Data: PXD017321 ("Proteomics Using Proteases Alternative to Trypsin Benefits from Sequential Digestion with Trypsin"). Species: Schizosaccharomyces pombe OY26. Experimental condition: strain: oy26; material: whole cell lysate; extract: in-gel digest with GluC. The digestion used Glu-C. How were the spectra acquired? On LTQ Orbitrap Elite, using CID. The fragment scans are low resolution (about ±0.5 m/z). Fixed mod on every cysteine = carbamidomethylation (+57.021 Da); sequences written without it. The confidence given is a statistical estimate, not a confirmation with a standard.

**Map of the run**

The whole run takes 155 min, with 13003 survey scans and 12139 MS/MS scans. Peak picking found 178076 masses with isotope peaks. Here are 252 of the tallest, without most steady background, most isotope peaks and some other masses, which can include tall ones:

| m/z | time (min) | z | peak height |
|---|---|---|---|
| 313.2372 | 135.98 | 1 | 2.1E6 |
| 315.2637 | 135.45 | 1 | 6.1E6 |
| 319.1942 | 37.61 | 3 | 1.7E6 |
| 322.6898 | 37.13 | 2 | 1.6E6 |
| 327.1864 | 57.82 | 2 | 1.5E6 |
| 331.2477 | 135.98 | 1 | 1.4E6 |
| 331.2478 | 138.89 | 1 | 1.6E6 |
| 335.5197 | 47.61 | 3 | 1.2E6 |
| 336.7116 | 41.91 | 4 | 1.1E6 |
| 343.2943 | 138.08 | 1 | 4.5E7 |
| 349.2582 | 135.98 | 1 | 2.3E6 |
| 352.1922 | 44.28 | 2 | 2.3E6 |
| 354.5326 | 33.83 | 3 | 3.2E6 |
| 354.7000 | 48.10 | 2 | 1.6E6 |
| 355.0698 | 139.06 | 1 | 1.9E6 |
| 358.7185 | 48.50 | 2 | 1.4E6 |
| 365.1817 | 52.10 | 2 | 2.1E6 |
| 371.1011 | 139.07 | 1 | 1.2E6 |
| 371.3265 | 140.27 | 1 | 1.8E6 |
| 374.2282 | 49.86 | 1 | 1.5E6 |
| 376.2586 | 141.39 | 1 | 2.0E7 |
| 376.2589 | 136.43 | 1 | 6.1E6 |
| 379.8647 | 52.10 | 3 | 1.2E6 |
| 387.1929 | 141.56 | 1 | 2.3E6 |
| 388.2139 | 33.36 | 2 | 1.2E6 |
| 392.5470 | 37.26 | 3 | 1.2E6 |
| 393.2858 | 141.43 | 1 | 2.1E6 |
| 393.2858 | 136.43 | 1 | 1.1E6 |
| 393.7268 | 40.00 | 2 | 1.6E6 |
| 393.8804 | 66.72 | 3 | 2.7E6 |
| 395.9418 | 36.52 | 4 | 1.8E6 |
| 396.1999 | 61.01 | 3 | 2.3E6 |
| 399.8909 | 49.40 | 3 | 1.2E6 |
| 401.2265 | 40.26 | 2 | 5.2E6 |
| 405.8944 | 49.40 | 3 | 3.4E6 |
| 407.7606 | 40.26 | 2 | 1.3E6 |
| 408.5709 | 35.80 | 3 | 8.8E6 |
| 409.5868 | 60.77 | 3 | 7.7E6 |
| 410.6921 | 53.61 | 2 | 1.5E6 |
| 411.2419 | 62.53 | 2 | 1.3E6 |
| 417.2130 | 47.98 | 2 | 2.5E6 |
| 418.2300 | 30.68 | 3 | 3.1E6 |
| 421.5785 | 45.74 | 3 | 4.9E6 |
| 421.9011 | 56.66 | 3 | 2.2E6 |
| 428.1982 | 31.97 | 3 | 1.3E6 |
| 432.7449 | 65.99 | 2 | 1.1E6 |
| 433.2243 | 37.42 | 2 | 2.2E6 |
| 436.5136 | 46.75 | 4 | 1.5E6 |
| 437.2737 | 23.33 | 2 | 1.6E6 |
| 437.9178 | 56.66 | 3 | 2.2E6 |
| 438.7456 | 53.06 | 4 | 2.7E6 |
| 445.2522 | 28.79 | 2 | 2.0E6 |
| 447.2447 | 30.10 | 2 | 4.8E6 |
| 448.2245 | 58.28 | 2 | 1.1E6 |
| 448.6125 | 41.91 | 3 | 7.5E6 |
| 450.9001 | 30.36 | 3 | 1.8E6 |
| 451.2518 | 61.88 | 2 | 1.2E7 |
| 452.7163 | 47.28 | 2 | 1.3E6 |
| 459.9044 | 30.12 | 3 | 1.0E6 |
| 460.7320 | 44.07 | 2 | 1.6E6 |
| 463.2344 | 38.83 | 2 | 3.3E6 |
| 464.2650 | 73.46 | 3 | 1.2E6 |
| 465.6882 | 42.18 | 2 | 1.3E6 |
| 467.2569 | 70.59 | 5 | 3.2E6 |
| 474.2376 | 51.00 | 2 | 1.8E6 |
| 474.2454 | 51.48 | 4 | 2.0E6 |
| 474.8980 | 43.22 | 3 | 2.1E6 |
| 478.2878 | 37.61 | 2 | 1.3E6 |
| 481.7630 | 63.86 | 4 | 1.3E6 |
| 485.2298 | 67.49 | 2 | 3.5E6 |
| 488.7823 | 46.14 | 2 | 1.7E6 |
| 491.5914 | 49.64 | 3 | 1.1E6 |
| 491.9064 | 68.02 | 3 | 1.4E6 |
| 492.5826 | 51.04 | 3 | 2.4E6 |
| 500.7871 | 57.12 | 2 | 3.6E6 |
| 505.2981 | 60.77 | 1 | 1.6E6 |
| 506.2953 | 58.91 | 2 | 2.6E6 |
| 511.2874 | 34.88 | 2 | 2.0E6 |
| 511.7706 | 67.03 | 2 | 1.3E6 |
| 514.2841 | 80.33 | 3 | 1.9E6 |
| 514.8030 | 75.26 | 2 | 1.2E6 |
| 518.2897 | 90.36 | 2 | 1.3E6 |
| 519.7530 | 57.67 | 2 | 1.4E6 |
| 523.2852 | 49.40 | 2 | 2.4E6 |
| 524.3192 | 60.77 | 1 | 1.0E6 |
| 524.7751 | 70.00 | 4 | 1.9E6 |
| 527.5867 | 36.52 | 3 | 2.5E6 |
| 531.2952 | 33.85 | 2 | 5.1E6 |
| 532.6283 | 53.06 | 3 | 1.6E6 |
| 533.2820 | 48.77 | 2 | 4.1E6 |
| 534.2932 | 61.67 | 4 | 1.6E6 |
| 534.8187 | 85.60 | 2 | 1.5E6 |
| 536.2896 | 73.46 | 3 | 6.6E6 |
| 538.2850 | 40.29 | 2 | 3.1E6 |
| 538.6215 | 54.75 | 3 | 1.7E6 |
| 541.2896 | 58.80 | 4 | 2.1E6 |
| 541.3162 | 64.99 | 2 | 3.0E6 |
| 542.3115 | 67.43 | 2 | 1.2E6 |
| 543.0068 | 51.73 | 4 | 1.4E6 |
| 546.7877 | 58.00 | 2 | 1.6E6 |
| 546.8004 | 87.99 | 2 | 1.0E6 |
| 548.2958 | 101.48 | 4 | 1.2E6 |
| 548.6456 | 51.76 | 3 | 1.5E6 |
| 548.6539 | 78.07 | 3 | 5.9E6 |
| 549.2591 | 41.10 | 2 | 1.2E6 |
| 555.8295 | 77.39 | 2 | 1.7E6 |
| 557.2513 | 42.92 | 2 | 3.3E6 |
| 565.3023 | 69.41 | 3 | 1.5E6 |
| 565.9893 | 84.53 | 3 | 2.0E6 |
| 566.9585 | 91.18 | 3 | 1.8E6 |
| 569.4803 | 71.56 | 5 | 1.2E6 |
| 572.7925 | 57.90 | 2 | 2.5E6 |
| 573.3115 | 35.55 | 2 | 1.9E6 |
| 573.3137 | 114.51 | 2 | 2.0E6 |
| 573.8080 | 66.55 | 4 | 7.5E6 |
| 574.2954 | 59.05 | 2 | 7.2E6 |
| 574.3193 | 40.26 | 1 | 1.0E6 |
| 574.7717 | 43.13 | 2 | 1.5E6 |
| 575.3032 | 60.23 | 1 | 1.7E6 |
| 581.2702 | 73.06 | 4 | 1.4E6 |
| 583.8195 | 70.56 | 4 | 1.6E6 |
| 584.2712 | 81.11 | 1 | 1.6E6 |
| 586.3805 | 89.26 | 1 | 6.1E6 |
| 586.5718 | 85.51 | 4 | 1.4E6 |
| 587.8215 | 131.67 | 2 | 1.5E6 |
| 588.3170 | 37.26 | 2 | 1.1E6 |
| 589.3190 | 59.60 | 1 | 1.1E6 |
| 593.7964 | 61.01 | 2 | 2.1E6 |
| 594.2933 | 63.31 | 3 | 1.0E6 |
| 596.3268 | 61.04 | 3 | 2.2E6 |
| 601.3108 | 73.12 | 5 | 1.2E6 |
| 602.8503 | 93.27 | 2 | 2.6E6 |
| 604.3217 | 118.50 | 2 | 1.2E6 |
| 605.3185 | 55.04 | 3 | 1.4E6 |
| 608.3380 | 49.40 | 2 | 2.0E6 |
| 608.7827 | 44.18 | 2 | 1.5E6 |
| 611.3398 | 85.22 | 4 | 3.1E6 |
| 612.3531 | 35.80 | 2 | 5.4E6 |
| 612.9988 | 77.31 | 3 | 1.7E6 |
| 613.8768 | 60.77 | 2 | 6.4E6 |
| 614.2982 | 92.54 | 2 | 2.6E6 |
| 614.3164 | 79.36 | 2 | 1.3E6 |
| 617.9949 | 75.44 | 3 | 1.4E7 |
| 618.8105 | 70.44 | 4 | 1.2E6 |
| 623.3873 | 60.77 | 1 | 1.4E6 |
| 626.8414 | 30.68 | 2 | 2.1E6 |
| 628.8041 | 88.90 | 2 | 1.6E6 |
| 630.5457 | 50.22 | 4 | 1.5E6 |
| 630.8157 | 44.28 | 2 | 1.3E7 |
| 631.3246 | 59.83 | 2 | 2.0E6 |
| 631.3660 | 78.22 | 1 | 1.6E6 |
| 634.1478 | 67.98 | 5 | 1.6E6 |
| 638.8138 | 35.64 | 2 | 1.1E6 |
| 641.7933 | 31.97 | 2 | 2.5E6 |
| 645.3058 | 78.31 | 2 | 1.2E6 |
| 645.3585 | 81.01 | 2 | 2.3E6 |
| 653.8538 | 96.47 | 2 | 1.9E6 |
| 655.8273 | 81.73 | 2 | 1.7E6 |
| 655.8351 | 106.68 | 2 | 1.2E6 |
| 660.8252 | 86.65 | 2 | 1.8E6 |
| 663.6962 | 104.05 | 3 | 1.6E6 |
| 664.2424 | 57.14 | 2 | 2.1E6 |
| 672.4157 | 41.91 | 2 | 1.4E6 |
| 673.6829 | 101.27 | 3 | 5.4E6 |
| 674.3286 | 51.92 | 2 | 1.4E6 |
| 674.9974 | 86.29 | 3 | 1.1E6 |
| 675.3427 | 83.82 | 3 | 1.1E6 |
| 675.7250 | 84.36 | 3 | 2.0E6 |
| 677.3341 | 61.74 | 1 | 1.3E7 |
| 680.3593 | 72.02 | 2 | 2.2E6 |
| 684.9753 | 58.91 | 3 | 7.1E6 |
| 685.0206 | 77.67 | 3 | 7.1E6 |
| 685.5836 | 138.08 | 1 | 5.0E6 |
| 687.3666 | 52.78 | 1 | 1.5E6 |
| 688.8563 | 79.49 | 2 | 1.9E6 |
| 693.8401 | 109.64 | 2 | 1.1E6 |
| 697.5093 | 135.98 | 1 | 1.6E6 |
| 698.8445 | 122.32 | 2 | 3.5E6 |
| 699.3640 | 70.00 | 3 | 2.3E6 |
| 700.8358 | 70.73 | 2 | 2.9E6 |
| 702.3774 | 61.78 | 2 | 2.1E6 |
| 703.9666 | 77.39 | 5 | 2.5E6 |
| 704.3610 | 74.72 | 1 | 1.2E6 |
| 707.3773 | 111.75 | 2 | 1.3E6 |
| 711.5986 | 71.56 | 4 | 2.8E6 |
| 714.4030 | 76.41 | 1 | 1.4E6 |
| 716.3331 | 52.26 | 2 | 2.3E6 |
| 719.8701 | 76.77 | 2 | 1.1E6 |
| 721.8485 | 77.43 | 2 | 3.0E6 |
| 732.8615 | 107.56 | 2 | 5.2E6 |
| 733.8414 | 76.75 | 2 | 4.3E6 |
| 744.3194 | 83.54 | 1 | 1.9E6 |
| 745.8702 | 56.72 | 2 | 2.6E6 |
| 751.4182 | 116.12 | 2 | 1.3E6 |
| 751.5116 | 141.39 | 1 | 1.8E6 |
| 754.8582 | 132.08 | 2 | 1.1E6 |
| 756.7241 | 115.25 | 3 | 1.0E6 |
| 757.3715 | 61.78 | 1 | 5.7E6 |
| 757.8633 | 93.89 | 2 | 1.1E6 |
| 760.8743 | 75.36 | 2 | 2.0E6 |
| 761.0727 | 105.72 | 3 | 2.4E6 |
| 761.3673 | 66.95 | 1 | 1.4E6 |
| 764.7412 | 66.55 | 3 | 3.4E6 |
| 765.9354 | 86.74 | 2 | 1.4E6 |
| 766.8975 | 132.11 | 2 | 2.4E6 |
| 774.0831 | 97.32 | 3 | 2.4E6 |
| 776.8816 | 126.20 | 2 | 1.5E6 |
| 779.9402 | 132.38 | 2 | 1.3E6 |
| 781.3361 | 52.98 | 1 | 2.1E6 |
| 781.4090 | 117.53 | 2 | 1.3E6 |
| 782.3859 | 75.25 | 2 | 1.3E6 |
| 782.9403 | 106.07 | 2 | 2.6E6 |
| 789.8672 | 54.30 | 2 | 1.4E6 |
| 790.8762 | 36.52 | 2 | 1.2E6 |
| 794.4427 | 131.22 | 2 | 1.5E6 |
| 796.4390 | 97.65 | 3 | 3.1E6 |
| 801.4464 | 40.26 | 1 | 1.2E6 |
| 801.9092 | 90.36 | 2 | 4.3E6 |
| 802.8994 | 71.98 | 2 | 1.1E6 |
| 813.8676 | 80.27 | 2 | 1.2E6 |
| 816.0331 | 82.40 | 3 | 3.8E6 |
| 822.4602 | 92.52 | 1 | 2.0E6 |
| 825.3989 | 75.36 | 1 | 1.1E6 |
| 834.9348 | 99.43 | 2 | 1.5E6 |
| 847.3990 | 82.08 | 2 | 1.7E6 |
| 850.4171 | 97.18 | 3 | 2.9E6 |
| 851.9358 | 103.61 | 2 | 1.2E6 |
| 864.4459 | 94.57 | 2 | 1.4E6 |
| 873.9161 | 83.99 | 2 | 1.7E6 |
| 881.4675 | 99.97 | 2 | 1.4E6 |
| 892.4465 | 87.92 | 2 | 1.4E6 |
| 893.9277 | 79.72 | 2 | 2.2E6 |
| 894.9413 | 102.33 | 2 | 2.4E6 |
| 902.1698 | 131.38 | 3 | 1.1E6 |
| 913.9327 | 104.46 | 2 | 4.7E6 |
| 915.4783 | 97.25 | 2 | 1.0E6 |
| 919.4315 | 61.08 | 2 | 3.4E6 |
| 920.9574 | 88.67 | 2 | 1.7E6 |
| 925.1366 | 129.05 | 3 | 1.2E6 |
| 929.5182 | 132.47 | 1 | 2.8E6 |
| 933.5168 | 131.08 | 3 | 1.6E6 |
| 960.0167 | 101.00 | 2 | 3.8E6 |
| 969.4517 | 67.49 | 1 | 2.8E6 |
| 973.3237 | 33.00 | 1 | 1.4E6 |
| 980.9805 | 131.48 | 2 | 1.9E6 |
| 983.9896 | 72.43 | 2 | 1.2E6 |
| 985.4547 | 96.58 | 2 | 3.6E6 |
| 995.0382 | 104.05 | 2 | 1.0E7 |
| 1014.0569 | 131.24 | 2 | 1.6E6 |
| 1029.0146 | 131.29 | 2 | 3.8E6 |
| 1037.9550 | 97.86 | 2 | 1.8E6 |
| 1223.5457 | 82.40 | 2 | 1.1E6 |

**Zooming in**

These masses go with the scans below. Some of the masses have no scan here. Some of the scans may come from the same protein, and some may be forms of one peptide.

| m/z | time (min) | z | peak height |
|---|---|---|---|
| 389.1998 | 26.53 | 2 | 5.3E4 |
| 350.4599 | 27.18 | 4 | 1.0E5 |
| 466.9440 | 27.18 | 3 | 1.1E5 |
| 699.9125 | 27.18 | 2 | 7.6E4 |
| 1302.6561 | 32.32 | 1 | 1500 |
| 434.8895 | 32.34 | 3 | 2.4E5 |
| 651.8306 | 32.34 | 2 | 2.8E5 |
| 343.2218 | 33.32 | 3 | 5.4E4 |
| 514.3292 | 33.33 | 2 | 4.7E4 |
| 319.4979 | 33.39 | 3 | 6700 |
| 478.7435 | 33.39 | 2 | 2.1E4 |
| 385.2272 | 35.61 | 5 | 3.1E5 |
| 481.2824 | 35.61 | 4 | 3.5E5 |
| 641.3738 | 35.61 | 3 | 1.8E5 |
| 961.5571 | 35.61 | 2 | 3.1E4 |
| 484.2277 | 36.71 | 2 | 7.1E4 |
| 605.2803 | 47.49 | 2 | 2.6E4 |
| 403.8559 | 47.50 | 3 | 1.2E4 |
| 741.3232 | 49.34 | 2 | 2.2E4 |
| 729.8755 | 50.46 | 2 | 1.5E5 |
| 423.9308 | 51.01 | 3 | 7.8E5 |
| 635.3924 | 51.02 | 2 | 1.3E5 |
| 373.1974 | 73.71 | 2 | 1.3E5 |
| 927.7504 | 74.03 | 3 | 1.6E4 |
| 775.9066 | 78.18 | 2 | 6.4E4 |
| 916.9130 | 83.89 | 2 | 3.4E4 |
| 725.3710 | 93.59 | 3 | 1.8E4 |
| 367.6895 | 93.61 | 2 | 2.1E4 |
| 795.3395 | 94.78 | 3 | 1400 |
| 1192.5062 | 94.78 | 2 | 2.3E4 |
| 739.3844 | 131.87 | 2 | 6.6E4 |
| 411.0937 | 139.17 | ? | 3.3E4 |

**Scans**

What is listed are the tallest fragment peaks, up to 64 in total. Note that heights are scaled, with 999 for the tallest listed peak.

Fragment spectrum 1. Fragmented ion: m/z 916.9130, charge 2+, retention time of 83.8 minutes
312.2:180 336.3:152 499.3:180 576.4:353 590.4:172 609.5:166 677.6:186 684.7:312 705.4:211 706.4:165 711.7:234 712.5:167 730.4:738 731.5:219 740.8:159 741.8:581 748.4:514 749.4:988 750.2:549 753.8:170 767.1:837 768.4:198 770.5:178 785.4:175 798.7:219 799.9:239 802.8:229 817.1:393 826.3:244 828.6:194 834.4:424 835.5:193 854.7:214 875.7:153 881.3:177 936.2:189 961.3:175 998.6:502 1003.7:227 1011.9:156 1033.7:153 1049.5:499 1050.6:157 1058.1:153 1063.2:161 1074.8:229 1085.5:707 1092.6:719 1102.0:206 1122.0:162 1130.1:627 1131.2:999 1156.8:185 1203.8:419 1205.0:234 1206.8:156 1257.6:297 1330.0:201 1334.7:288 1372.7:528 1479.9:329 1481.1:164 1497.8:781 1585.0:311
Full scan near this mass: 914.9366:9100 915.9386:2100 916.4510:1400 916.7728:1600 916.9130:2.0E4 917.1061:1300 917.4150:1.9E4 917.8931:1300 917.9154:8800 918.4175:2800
Best candidate: YTPVDTASSGINQYSTE
Chance of being right: 0.99
Protein: 1,3-beta-glucan synthase component bgs4 (bgs4, O74475)
Explained peaks: 336.3 is y3; 499.3 is y4; 998.6 is y9; 1085.5 is y10; 1257.6 is y12; 1372.7 is y13; 576.4 is b5; 748.4 is b7; 1092.6 is b11; 1334.7 is b13; 1497.8 is b14; 730.4 is b7-H2O; 731.5 is b7-H2O 13C

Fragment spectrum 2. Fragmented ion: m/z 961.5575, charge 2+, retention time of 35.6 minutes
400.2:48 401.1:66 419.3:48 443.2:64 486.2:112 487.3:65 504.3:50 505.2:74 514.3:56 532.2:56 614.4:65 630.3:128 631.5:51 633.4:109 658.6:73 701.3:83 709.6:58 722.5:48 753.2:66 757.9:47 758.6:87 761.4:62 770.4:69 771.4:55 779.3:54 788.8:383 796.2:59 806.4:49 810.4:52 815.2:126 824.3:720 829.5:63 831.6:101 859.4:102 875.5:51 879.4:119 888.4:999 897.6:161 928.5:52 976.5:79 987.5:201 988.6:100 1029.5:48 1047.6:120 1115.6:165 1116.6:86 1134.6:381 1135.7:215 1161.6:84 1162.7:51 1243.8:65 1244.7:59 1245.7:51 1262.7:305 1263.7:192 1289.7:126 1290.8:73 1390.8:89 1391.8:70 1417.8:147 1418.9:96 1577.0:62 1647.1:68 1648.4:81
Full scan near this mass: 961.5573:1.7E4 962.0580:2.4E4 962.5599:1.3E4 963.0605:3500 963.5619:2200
Best candidate: LFASLKKSASQKKSAAKE
Chance of being right: 0.99
Protein: Ribosome-associated protein oga1 (oga1, O42914)
Explained peaks: 505.2 is y5; 633.4 is y6; 761.4 is y7; 976.5 is y9; 1047.6 is y10; 1134.6 is y11; 1262.7 is y12; 1390.8 is y13; 796.2 is y15(2+); 831.6 is y16(2+); 419.3 is b4; 532.2 is b5; 875.5 is b8; 1161.6 is b11; 1289.7 is b12; 1417.8 is b13; 788.8 is b15(2+); 1647.1 is b16; 824.3 is b16(2+); 888.4 is b17(2+); 400.2 is y4-H2O; 1029.5 is y10-H2O; 514.3 is b5-H2O; 770.4 is b7-H2O; 928.5 is b9-H2O; 504.3 is a5; 1135.7 is y11 13C; 1162.7 is b11 13C; 1263.7 is y12 13C; 1290.8 is b12 13C; 1391.8 is y13 13C; 1418.9 is b13 13C

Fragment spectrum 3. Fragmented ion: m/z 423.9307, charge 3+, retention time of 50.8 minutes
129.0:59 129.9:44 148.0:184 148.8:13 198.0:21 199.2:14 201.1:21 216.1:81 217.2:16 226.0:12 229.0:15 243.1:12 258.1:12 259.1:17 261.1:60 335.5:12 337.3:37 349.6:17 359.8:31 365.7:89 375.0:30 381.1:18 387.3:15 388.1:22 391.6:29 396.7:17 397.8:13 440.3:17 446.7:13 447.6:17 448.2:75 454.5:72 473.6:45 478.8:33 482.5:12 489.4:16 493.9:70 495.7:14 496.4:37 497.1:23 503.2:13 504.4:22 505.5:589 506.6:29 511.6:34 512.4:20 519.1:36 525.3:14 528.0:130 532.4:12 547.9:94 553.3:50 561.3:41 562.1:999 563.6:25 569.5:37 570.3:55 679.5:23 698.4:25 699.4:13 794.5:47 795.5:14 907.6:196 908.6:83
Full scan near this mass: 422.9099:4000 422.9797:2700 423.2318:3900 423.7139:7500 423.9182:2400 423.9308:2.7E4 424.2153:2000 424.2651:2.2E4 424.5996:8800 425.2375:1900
Best candidate: SKPKKVLLDIE
Chance of being right: 0.99
Protein: Ribosome-associated protein oga1 (oga1, O42914)
Explained peaks: 148.0 is y1; 261.1 is y2; 528.0 is y9(2+); 216.1 is b2; 569.5 is b5; 505.5 is b9(2+); 562.1 is b10(2+); 198.0 is b2-H2O

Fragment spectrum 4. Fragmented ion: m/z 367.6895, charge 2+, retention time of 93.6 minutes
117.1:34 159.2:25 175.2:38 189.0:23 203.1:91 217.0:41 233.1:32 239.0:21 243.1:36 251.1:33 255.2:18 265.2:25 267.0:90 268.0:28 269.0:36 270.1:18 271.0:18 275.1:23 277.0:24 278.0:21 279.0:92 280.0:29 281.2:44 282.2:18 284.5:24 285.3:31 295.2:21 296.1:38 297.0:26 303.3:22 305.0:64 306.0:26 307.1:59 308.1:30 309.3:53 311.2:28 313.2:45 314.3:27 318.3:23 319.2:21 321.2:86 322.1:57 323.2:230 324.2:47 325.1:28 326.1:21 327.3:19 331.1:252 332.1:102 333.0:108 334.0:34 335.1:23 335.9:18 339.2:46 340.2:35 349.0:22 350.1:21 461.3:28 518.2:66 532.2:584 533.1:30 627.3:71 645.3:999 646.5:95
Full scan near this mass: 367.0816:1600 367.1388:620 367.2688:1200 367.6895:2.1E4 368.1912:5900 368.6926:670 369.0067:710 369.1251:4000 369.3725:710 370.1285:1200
Best candidate: TDFPALA
Chance of being right: 0.60
Also possible: anything else - 0.40
Protein: Ribosome-associated protein oga1 (oga1, O42914), if the peptide is right
Explained peaks: 203.1 is y2; 518.2 is y5; 217.0 is b2; 461.3 is b4; 532.2 is b5; 645.3 is b6; 627.3 is b6-H2O; 189.0 is a2; 533.1 is b5 13C

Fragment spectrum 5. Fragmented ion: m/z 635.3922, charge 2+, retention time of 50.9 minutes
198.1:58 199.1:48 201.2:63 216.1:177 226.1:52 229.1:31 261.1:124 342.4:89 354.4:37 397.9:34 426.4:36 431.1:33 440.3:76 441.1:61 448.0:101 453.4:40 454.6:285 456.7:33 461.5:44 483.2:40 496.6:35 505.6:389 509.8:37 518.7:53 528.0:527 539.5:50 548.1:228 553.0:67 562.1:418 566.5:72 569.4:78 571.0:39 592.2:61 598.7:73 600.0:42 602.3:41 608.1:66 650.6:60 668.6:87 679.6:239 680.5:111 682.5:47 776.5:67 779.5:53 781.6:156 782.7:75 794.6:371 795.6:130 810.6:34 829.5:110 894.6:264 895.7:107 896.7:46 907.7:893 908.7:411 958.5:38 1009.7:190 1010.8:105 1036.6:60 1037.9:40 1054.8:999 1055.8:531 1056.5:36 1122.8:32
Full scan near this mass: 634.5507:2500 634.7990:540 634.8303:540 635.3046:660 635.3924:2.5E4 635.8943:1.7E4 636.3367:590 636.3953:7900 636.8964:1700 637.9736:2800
Same neutral mass as scan 3, in a different charge state and at about the same time. Shared peaks include that scan's b2, b5, b9(2+), b10(2+), y2 and y9(2+).
Best candidate: SKPKKVLLDIE
Chance of being right: 0.99
Protein: Ribosome-associated protein oga1 (oga1, O42914)
Explained peaks: 261.1 is y2; 602.3 is y5; 829.5 is y7; 1054.8 is y9; 528.0 is y9(2+); 216.1 is b2; 569.4 is b5; 668.6 is b6; 781.6 is b7; 894.6 is b8; 448.0 is b8(2+); 1009.7 is b9; 505.6 is b9(2+); 1122.8 is b10; 562.1 is b10(2+); 1036.6 is y9-H2O; 198.1 is b2-H2O; 782.7 is b7 13C; 895.7 is b8 13C; 1010.8 is b9 13C; 1055.8 is y9 13C

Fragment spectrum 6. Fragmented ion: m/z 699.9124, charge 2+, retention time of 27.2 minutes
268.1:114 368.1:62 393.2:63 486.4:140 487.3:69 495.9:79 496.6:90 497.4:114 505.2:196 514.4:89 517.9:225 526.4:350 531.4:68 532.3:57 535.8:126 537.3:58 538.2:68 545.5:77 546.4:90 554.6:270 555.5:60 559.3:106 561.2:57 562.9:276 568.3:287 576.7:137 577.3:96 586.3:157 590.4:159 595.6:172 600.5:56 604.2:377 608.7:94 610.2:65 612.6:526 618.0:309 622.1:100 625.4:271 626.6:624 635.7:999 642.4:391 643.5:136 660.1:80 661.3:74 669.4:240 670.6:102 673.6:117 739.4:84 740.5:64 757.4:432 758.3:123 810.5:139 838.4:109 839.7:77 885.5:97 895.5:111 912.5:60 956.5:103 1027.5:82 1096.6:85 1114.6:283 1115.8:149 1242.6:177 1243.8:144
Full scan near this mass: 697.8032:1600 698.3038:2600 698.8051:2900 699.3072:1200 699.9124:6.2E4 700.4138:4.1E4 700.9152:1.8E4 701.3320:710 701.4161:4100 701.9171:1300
Best candidate: RKSAAKPVGRTVE
Chance of being right: 0.99
Protein: Ribosome-associated protein oga1 (oga1, O42914)
Explained peaks: 561.2 is y5; 660.1 is y6; 757.4 is y7; 885.5 is y8; 956.5 is y9; 1027.5 is y10; 1114.6 is y11; 1242.6 is y12; 622.1 is y12(2+); 514.4 is b5; 642.4 is b6; 739.4 is b7; 838.4 is b8; 895.5 is b9; 526.4 is b10(2+); 626.6 is b12(2+); 1096.6 is y11-H2O; 268.1 is b2-NH3; 497.4 is b5-NH3; 625.4 is b6-NH3; 486.4 is a5 or y4-H2O; 643.5 is b6 13C; 758.3 is y7 13C; 1243.8 is y12 13C

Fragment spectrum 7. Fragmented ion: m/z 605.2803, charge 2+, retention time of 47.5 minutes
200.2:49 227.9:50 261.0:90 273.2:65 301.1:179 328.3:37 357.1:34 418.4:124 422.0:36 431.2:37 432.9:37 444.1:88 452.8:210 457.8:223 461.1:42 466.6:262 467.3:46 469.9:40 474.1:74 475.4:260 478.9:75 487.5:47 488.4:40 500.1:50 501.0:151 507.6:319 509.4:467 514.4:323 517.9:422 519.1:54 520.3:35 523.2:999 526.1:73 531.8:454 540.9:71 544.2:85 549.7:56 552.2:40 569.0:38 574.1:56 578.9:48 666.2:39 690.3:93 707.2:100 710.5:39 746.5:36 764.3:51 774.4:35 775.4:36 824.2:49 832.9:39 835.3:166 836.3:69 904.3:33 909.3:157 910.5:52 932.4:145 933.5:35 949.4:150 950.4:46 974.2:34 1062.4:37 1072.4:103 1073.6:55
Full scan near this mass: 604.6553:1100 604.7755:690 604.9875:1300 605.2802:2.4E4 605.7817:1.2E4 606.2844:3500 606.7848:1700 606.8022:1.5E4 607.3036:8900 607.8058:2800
Best candidate: HYKDYGANLE
Chance of being right: 0.99
Protein: Eukaryotic peptide chain release factor subunit 1 (sup45, P79063)
Explained peaks: 261.0 is y2; 666.2 is y6; 909.3 is y8; 1072.4 is y9; 301.1 is b2; 544.2 is b4; 707.2 is b5; 835.3 is b7; 418.4 is b7(2+); 949.4 is b8; 475.4 is b8(2+); 1062.4 is b9; 531.8 is b9(2+); 357.1 is y3-H2O; 526.1 is b4-H2O; 690.3 is b5-NH3; 932.4 is b8-NH3; 273.2 is a2; 836.3 is b7 13C; 910.5 is y8 13C; 933.5 is b8-NH3 13C; 950.4 is b8 13C; 1073.6 is y9 13C

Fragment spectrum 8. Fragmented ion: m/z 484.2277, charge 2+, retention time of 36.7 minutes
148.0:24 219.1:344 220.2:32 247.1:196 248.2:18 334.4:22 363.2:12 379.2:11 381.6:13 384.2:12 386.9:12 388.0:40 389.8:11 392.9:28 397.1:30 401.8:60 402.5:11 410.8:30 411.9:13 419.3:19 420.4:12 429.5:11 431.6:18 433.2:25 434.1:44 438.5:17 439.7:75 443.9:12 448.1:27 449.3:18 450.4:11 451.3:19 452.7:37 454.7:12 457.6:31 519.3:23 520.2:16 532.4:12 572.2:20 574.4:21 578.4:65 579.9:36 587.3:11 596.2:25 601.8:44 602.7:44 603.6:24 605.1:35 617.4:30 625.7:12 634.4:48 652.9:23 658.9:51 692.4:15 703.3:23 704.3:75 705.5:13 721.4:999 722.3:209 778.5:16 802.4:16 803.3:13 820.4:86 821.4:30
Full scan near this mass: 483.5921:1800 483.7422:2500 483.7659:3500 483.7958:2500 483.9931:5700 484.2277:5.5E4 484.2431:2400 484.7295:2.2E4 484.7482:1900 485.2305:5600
Best candidate: FVSDRSQE
Chance of being right: 0.99
Protein: Eukaryotic peptide chain release factor subunit 1 (sup45, P79063)
Explained peaks: 148.0 is y1; 519.3 is y4; 634.4 is y5; 721.4 is y6; 247.1 is b2; 703.3 is y6-H2O; 704.3 is y6-NH3; 219.1 is a2; 820.4 is y7 or b7; 722.3 is y6 13C

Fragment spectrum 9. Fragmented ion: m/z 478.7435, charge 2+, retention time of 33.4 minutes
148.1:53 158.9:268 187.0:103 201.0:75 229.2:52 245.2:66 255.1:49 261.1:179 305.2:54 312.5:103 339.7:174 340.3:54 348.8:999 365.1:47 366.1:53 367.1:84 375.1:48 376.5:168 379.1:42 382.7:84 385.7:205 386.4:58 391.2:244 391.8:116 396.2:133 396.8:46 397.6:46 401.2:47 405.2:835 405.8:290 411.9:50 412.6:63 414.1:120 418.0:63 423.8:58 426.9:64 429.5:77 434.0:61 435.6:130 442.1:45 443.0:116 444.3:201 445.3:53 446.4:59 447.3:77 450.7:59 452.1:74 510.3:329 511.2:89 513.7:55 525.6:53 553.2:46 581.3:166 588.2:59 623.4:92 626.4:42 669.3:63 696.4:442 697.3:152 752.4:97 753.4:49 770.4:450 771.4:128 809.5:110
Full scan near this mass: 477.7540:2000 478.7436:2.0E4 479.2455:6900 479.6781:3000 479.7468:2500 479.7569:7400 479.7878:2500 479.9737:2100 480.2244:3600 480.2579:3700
Best candidate: SVTRHDLE
Chance of being right: 0.99
Protein: mRNA stability protein mug134 (mug134, P79058)
Explained peaks: 148.1 is y1; 261.1 is y2; 669.3 is y5; 770.4 is y6; 385.7 is y6(2+); 187.0 is b2; 444.3 is b4; 581.3 is b5; 696.4 is b6; 348.8 is b6(2+); 809.5 is b7; 405.2 is b7(2+); 752.4 is y6-H2O; 445.3 is b4 13C; 697.3 is b6 13C; 771.4 is y6 13C

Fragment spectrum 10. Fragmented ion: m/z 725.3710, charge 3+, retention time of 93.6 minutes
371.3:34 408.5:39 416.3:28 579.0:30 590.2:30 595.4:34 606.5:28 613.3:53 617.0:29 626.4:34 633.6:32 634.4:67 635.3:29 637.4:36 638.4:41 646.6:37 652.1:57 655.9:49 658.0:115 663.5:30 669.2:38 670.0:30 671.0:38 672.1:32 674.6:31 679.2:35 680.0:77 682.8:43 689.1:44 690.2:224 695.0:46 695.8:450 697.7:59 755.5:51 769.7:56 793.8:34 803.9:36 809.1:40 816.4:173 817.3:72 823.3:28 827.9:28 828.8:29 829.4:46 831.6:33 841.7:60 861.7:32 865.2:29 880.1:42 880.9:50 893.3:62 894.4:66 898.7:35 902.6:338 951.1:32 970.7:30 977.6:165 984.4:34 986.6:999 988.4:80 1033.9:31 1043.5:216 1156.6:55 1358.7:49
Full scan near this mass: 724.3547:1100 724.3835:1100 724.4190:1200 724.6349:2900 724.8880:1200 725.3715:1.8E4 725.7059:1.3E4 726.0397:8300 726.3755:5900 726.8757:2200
Best candidate: TASKTQQAPPTLSETDFPALA
Chance of being right: 0.90
Protein: Ribosome-associated protein oga1 (oga1, O42914)
Explained peaks: 1358.7 is y13; 816.4 is b8; 902.6 is b17(2+); 951.1 is b18(2+); 986.6 is b19(2+); 1043.5 is b20(2+); 977.6 is b19-H2O(2+); 817.3 is b8 13C

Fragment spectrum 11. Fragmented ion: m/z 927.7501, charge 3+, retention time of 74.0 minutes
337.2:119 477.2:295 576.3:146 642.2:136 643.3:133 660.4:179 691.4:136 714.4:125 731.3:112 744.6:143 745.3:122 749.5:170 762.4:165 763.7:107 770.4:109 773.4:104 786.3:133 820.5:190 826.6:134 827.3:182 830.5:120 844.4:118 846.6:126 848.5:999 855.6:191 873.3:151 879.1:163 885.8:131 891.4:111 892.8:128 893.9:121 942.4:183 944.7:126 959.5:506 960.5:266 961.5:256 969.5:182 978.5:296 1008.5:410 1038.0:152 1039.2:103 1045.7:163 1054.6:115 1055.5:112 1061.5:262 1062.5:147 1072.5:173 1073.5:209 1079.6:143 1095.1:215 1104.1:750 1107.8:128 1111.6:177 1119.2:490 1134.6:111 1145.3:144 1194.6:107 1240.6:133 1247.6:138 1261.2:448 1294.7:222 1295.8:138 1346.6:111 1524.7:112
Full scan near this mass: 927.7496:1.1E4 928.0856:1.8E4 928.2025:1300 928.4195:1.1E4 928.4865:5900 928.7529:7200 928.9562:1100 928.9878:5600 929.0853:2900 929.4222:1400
Best candidate: [Acetyl]-MENKDALDIGKDDTNTSEADVSKNE
Chance of being right: 0.98
Protein: tRNA (guanine(9)-N1)-methyltransferase (trm10, O14214)
Explained peaks: 477.2 is y4; 576.3 is y5; 691.4 is y6; 762.4 is y7; 891.4 is y8; 978.5 is y9; 1079.6 is y10; 1294.7 is y12; 1524.7 is y14; 855.6 is y16(2+); 969.5 is y18(2+); 1119.2 is y21(2+); 660.4 is b5; 731.3 is b6; 844.4 is b7; 959.5 is b8; 1072.5 is b9; 744.6 is b13(2+); 879.1 is b24(3+); 846.6 is y16-H2O(2+); 642.2 is b5-H2O; 714.4 is b6-NH3; 942.4 is b8-NH3; 1054.6 is b9-H2O; 1061.5 is y20(2+) or y10-H2O; 960.5 is b8 13C; 1295.8 is y12 13C

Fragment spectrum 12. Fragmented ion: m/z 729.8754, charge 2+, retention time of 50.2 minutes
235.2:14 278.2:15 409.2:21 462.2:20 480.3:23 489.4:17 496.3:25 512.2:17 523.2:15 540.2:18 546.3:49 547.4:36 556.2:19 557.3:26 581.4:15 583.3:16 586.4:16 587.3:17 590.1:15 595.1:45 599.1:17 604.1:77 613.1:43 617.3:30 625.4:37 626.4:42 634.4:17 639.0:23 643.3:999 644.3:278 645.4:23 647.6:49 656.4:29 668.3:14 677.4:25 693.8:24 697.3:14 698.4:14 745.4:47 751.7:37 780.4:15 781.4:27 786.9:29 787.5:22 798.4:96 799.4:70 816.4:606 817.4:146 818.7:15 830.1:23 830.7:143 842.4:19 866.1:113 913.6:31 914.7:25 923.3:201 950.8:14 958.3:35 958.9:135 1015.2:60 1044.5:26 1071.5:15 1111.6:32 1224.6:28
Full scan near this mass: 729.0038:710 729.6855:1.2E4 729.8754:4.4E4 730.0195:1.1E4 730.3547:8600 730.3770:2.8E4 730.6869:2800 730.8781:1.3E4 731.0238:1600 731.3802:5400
Best candidate: TASKTQQAPPTLSE
Chance of being right: 0.99
Protein: Ribosome-associated protein oga1 (oga1, O42914)
Explained peaks: 546.3 is y5; 643.3 is y6; 617.3 is b6; 745.4 is b7; 816.4 is b8; 913.6 is b9; 1111.6 is b11; 1224.6 is b12; 625.4 is y6-H2O; 798.4 is b8-H2O; 644.3 is y6 13C; 817.4 is b8 13C

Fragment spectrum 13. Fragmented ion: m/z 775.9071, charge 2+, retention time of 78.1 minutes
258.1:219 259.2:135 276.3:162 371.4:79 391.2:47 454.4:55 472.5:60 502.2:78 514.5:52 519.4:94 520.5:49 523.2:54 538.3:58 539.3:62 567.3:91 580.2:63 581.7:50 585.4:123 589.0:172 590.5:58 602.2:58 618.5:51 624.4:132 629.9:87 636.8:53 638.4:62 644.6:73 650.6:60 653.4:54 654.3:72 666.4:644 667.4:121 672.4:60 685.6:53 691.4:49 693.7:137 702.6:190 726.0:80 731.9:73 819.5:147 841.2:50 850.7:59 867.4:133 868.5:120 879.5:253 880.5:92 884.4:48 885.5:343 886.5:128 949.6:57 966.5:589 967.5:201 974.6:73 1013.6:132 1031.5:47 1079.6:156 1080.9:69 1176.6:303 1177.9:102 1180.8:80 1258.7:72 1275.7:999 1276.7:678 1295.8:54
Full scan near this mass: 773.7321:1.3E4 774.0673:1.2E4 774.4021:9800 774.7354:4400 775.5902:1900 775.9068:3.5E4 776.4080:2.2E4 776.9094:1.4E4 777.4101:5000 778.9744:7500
Best candidate: LAADTLSNVKYVQE
Chance of being right: 0.99
Protein: Eukaryotic peptide chain release factor subunit 1 (sup45, P79063)
Explained peaks: 276.3 is y2; 538.3 is y4; 666.4 is y5; 879.5 is y7; 966.5 is y8; 1079.6 is y9; 1180.8 is y10; 585.4 is b6; 672.4 is b7; 885.5 is b9; 1013.6 is b10; 1176.6 is b11; 589.0 is b11(2+); 1275.7 is b12; 702.6 is b13(2+); 258.1 is y2-H2O; 949.6 is y8-NH3; 567.3 is b6-H2O; 654.3 is b7-H2O; 1258.7 is b12-NH3; 667.4 is y5 13C; 880.5 is y7 13C; 886.5 is b9 13C; 967.5 is y8 13C; 1276.7 is b12 13C

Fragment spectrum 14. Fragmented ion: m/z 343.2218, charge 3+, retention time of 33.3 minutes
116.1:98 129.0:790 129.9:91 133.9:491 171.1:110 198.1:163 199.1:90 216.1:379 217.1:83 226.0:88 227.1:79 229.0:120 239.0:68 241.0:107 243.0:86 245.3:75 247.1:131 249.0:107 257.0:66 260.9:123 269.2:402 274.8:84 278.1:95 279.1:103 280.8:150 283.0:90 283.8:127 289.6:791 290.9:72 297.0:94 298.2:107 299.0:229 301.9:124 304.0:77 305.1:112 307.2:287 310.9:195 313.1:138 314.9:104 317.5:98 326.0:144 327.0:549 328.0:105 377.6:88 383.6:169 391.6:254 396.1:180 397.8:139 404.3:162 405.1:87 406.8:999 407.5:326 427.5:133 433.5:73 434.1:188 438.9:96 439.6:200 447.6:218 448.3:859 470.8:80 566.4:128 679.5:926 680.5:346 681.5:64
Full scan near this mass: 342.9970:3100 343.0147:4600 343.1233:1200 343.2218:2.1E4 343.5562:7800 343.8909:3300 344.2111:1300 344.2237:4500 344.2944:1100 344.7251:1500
Compared with scan 5, the neutral mass is about 242.13 Da lighter. The peaks in common include that scan's b2 and b8(2+). Shifted by that mass, divided by the ion's charge: scan 5's y9(2+) to 406.8 (y7(2+) here).
Best candidate: SKPKKVLLD
Chance of being right: 0.99
Protein: Ribosome-associated protein oga1 (oga1, O42914)
Explained peaks: 133.9 is y1; 247.1 is y2; 406.8 is y7(2+); 470.8 is y8(2+); 216.1 is b2; 313.1 is b3; 391.6 is b7(2+); 448.3 is b8(2+); 116.1 is y1-H2O; 198.1 is b2-H2O

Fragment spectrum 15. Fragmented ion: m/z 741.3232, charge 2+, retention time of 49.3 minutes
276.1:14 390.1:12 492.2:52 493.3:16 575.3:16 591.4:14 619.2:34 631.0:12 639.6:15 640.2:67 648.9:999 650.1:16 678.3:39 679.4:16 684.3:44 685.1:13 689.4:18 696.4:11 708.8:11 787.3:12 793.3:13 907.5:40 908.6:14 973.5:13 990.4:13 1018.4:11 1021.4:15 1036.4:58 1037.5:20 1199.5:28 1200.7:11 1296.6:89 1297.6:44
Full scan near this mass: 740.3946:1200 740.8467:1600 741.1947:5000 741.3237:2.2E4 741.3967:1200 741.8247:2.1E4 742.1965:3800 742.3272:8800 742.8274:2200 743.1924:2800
Best candidate: NAPYENDSVSEKE
Chance of being right: 0.99
Protein: 1,3-beta-glucan synthase component bgs4 (bgs4, O74475)
Explained peaks: 492.2 is y4; 678.3 is y6; 907.5 is y8; 1036.4 is y9; 1199.5 is y10; 1296.6 is y11; 648.9 is y11(2+); 684.3 is y12(2+); 990.4 is b9; 493.3 is y4 13C; 679.4 is y6 13C; 908.6 is y8 13C; 1037.5 is y9 13C; 1200.7 is y10 13C; 1297.6 is y11 13C

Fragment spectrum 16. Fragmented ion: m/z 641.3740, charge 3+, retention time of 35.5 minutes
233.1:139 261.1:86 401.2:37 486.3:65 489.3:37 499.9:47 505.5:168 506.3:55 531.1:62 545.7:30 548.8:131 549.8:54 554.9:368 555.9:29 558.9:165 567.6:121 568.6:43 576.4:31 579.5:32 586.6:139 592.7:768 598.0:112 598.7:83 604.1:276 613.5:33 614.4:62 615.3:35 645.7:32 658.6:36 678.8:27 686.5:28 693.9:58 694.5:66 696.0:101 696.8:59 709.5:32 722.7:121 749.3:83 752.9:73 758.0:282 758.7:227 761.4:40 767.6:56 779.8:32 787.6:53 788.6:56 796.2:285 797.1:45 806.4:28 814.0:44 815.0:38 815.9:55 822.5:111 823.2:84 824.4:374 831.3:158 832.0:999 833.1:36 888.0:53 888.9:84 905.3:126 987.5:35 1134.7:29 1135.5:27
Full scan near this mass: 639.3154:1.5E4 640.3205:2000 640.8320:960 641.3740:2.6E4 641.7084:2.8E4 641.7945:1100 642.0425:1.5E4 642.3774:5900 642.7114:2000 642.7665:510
Same neutral mass as scan 2, at another charge and at about the same time. Shared peaks include scan 2's b16(2+), b17(2+), y7, y11, y15(2+) and y16(2+).
Best candidate: LFASLKKSASQKKSAAKE
Chance of being right: 0.99
Protein: Ribosome-associated protein oga1 (oga1, O42914)
Explained peaks: 761.4 is y7; 1134.7 is y11; 567.6 is y11(2+); 696.0 is y13(2+); 796.2 is y15(2+); 832.0 is y16(2+); 554.9 is y16(3+); 905.3 is y17(2+); 604.1 is y17(3+); 261.1 is b2; 709.5 is b13(2+); 824.4 is b16(2+); 888.0 is b17(2+); 592.7 is b17(3+); 558.9 is y11-H2O(2+); 822.5 is y16-H2O(2+); 233.1 is a2

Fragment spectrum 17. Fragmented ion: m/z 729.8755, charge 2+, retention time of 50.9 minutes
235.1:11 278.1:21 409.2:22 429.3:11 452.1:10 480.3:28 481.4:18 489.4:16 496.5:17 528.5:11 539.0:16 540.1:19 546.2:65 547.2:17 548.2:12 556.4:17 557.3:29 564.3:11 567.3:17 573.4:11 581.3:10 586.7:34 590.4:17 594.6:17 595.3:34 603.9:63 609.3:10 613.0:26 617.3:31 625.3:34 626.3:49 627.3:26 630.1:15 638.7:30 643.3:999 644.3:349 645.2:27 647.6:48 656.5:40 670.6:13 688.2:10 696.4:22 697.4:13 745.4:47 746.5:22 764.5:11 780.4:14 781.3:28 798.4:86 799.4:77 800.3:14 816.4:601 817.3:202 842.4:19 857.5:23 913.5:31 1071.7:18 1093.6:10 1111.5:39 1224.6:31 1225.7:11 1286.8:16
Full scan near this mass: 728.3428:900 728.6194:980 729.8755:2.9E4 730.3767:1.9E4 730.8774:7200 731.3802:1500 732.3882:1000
Same precursor as scan 12. Shared peaks include scan 12's b6, b7, b8, b9, b11, b12, y5 and y6.
Best candidate: TASKTQQAPPTLSE
Chance of being right: 0.99
Protein: Ribosome-associated protein oga1 (oga1, O42914)
Explained peaks: 235.1 is y2; 546.2 is y5; 643.3 is y6; 617.3 is b6; 745.4 is b7; 816.4 is b8; 913.5 is b9; 1111.5 is b11; 1224.6 is b12; 613.0 is b12(2+); 625.3 is y6-H2O; 626.3 is y6-NH3; 696.4 is y7-H2O; 798.4 is b8-H2O; 547.2 is y5 13C; 627.3 is y6-NH3 13C; 644.3 is y6 13C; 697.4 is y7-H2O 13C; 746.5 is b7 13C; 817.3 is b8 13C; 1225.7 is b12 13C

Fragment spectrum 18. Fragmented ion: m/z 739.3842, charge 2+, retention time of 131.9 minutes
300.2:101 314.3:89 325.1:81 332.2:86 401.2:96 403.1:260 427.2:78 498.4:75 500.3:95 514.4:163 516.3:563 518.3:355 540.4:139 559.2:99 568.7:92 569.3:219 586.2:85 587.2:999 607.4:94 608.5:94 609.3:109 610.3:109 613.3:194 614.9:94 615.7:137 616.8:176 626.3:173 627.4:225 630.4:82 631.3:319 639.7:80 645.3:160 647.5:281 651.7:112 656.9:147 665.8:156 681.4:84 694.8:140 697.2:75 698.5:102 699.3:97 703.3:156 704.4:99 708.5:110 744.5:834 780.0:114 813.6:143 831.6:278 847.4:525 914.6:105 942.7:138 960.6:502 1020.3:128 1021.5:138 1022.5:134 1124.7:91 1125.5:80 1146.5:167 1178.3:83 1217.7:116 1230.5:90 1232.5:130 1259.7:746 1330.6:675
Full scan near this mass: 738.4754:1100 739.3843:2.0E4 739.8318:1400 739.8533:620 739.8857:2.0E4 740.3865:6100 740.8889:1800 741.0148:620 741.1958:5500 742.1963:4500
Best candidate: LVSSMLLSEWLAE
Chance of being right: 0.99
Protein: Eukaryotic peptide chain release factor subunit 1 (sup45, P79063)
Explained peaks: 332.2 is y3; 647.5 is y5; 847.4 is y7; 960.6 is y8; 300.2 is b3; 631.3 is b6; 744.5 is b7; 831.6 is b8; 1146.5 is b10; 1259.7 is b11; 1330.6 is b12; 314.3 is y3-H2O; 613.3 is b6-H2O; 813.6 is b8-H2O; 500.3 is b5-H2O or y4-H2O; 518.3 is y4 or b5

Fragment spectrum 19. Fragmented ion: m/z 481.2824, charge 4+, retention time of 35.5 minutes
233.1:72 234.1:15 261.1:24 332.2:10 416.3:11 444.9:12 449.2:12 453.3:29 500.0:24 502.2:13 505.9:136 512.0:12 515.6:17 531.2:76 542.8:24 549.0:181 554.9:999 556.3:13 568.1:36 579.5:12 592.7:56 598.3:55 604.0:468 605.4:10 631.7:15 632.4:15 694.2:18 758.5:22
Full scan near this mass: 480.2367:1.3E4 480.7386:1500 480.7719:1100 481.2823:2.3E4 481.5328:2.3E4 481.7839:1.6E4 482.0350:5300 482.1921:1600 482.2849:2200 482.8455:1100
Same neutral mass as scan 16, in a different charge state and at about the same time. Recurring here: scan 16's b2, y11(2+), y16(3+) and y17(3+).
Best candidate: LFASLKKSASQKKSAAKE
Chance of being right: 0.90
Protein: Ribosome-associated protein oga1 (oga1, O42914)
Explained peaks: 568.1 is y11(2+); 531.2 is y15(3+); 554.9 is y16(3+); 604.0 is y17(3+); 261.1 is b2; 233.1 is a2

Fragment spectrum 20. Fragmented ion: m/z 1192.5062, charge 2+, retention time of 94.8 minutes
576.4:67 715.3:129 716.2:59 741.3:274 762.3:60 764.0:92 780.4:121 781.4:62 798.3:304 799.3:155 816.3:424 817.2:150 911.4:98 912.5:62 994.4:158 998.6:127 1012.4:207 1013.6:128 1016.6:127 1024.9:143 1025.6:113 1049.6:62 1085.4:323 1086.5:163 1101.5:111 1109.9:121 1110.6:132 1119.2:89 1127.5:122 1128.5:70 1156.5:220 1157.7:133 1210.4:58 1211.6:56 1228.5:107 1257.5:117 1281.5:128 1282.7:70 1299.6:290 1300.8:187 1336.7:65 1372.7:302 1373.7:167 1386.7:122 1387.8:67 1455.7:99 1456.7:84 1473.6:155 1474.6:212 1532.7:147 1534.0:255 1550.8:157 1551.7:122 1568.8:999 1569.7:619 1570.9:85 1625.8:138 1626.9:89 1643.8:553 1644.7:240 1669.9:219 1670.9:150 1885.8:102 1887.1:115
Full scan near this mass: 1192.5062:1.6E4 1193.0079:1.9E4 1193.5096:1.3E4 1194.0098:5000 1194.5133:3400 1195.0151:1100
Relative to scan 1, the neutral mass is about 551.19 Da heavier. Shared peaks include that scan's y10, y12 and y13. Moved by the same mass: scan 1's b5 to 1127.5 (b10 here), b7 to 1299.6 (b12 here), b11 to 1643.8 (b16 here), b13 to 1885.8 (b18 here).
Best candidate: SYGDEYTPVDTASSGINQYSTE
Chance of being right: 0.90
Protein: 1,3-beta-glucan synthase component bgs4 (bgs4, O74475)
Explained peaks: 741.3 is y6; 911.4 is y8; 1085.4 is y10; 1156.5 is y11; 1257.5 is y12; 1372.7 is y13; 1568.8 is y15; 1669.9 is y16; 715.3 is b6; 816.3 is b7; 1012.4 is b9; 1127.5 is b10; 1228.5 is b11; 1299.6 is b12; 1386.7 is b13; 1473.6 is b14; 1643.8 is b16; 1885.8 is b18; 1550.8 is y15-H2O; 798.3 is b7-H2O; 994.4 is b9-H2O; 1210.4 is b11-H2O; 1281.5 is b12-H2O; 1455.7 is b14-H2O; 1625.8 is b16-H2O; 716.2 is b6 13C; 799.3 is b7-H2O 13C; 817.2 is b7 13C; 912.5 is y8 13C; 1013.6 is b9 13C; 1086.5 is y10 13C; 1128.5 is b10 13C; 1157.7 is y11 13C; 1282.7 is b12-H2O 13C; 1300.8 is b12 13C; 1373.7 is y13 13C; 1387.8 is b13 13C; 1456.7 is b14-H2O 13C; 1569.7 is y15 13C; 1626.9 is b16-H2O 13C; 1644.7 is b16 13C; 1670.9 is y16 13C

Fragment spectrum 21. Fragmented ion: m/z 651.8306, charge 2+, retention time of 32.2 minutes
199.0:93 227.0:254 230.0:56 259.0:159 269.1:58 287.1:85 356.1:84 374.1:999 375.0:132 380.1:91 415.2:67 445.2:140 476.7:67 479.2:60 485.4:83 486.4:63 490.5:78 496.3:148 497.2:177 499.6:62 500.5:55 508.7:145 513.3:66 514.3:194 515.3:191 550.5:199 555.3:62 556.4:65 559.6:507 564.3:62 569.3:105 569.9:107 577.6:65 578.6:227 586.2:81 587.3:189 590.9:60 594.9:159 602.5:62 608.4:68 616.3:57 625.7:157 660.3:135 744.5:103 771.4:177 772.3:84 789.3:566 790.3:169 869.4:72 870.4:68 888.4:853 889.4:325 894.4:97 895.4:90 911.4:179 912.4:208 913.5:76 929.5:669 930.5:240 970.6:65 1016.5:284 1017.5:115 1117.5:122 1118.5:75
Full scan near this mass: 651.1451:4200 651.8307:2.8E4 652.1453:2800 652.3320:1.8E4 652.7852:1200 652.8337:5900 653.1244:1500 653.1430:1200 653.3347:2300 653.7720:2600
Best candidate: NATKVEKSAPEE
Chance of being right: 0.99
Protein: Ribosome-associated protein oga1 (oga1, O42914)
Explained peaks: 374.1 is y3; 445.2 is y4; 660.3 is y6; 789.3 is y7; 888.4 is y8; 1016.5 is y9; 508.7 is y9(2+); 1117.5 is y10; 559.6 is y10(2+); 594.9 is y11(2+); 287.1 is b3; 415.2 is b4; 514.3 is b5; 771.4 is b7; 929.5 is b9; 356.1 is y3-H2O; 269.1 is b3-H2O; 496.3 is b5-H2O; 497.2 is b5-NH3; 911.4 is b9-H2O; 912.4 is b9-NH3; 259.0 is y2-H2O or a3; 375.0 is y3 13C; 790.3 is y7 13C; 889.4 is y8 13C; 913.5 is b9-NH3 13C; 930.5 is b9 13C; 1017.5 is y9 13C; 1118.5 is y10 13C

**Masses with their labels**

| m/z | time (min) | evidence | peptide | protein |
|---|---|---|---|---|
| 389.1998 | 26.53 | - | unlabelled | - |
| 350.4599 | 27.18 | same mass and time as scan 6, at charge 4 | RKSAAKPVGRTVE | oga1 |
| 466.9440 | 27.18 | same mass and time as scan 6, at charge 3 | RKSAAKPVGRTVE | oga1 |
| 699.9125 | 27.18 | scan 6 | RKSAAKPVGRTVE | oga1 |
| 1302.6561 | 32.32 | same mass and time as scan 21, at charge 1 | NATKVEKSAPEE | oga1 |
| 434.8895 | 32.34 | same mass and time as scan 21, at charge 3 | NATKVEKSAPEE | oga1 |
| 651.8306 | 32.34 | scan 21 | NATKVEKSAPEE | oga1 |
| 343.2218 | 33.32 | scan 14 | SKPKKVLLD | oga1 |
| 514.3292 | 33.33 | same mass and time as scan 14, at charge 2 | SKPKKVLLD | oga1 |
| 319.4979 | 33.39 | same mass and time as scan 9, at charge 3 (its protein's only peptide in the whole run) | SVTRHDLE | mug134 (rests on one peptide) |
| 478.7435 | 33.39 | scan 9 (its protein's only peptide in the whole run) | SVTRHDLE | mug134 (rests on one peptide) |
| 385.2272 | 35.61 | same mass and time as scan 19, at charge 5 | LFASLKKSASQKKSAAKE | oga1 |
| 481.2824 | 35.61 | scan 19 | LFASLKKSASQKKSAAKE | oga1 |
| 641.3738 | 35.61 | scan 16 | LFASLKKSASQKKSAAKE | oga1 |
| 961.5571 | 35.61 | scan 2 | LFASLKKSASQKKSAAKE | oga1 |
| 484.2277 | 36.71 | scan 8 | FVSDRSQE | sup45 |
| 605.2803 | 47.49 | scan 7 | HYKDYGANLE | sup45 |
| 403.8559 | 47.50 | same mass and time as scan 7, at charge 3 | HYKDYGANLE | sup45 |
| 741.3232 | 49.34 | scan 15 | NAPYENDSVSEKE | bgs4 |
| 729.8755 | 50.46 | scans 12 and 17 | TASKTQQAPPTLSE | oga1 |
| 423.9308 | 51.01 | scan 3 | SKPKKVLLDIE | oga1 |
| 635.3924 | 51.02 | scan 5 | SKPKKVLLDIE | oga1 |
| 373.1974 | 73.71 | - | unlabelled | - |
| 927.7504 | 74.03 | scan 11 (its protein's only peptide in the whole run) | [Acetyl]-MENKDALDIGKDDTNTSEADVSKNE | trm10 (rests on one peptide) |
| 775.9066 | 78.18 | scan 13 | LAADTLSNVKYVQE | sup45 |
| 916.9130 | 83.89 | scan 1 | YTPVDTASSGINQYSTE | bgs4 |
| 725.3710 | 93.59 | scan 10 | TASKTQQAPPTLSETDFPALA | oga1 |
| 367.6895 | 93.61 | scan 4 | TDFPALA (uncertain) | oga1, if the peptide is right |
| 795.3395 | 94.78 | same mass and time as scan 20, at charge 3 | SYGDEYTPVDTASSGINQYSTE | bgs4 |
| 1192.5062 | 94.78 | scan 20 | SYGDEYTPVDTASSGINQYSTE | bgs4 |
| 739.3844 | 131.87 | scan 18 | LVSSMLLSEWLAE | sup45 |
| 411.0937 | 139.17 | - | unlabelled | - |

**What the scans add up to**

- Scans 1, 15 and 20: 3 peptides of 1,3-beta-glucan synthase component bgs4 (bgs4, O74475). These scans cover residues 74-95 and 962-974 of its 1955 residues.
- Scans 2, 3, 5, 6, 10, 12, 14, 16, 17, 19 and 21: 7 peptides of Ribosome-associated protein oga1 (oga1, O42914). These scans cover residues 184-196, 200-240 and 264-284 of its 284 residues. Scan 4 may belong here too.
- Scans 7, 8, 13 and 18: 4 peptides of Eukaryotic peptide chain release factor subunit 1 (sup45, P79063). These scans cover residues 267-280 and 367-397 of its 433 residues.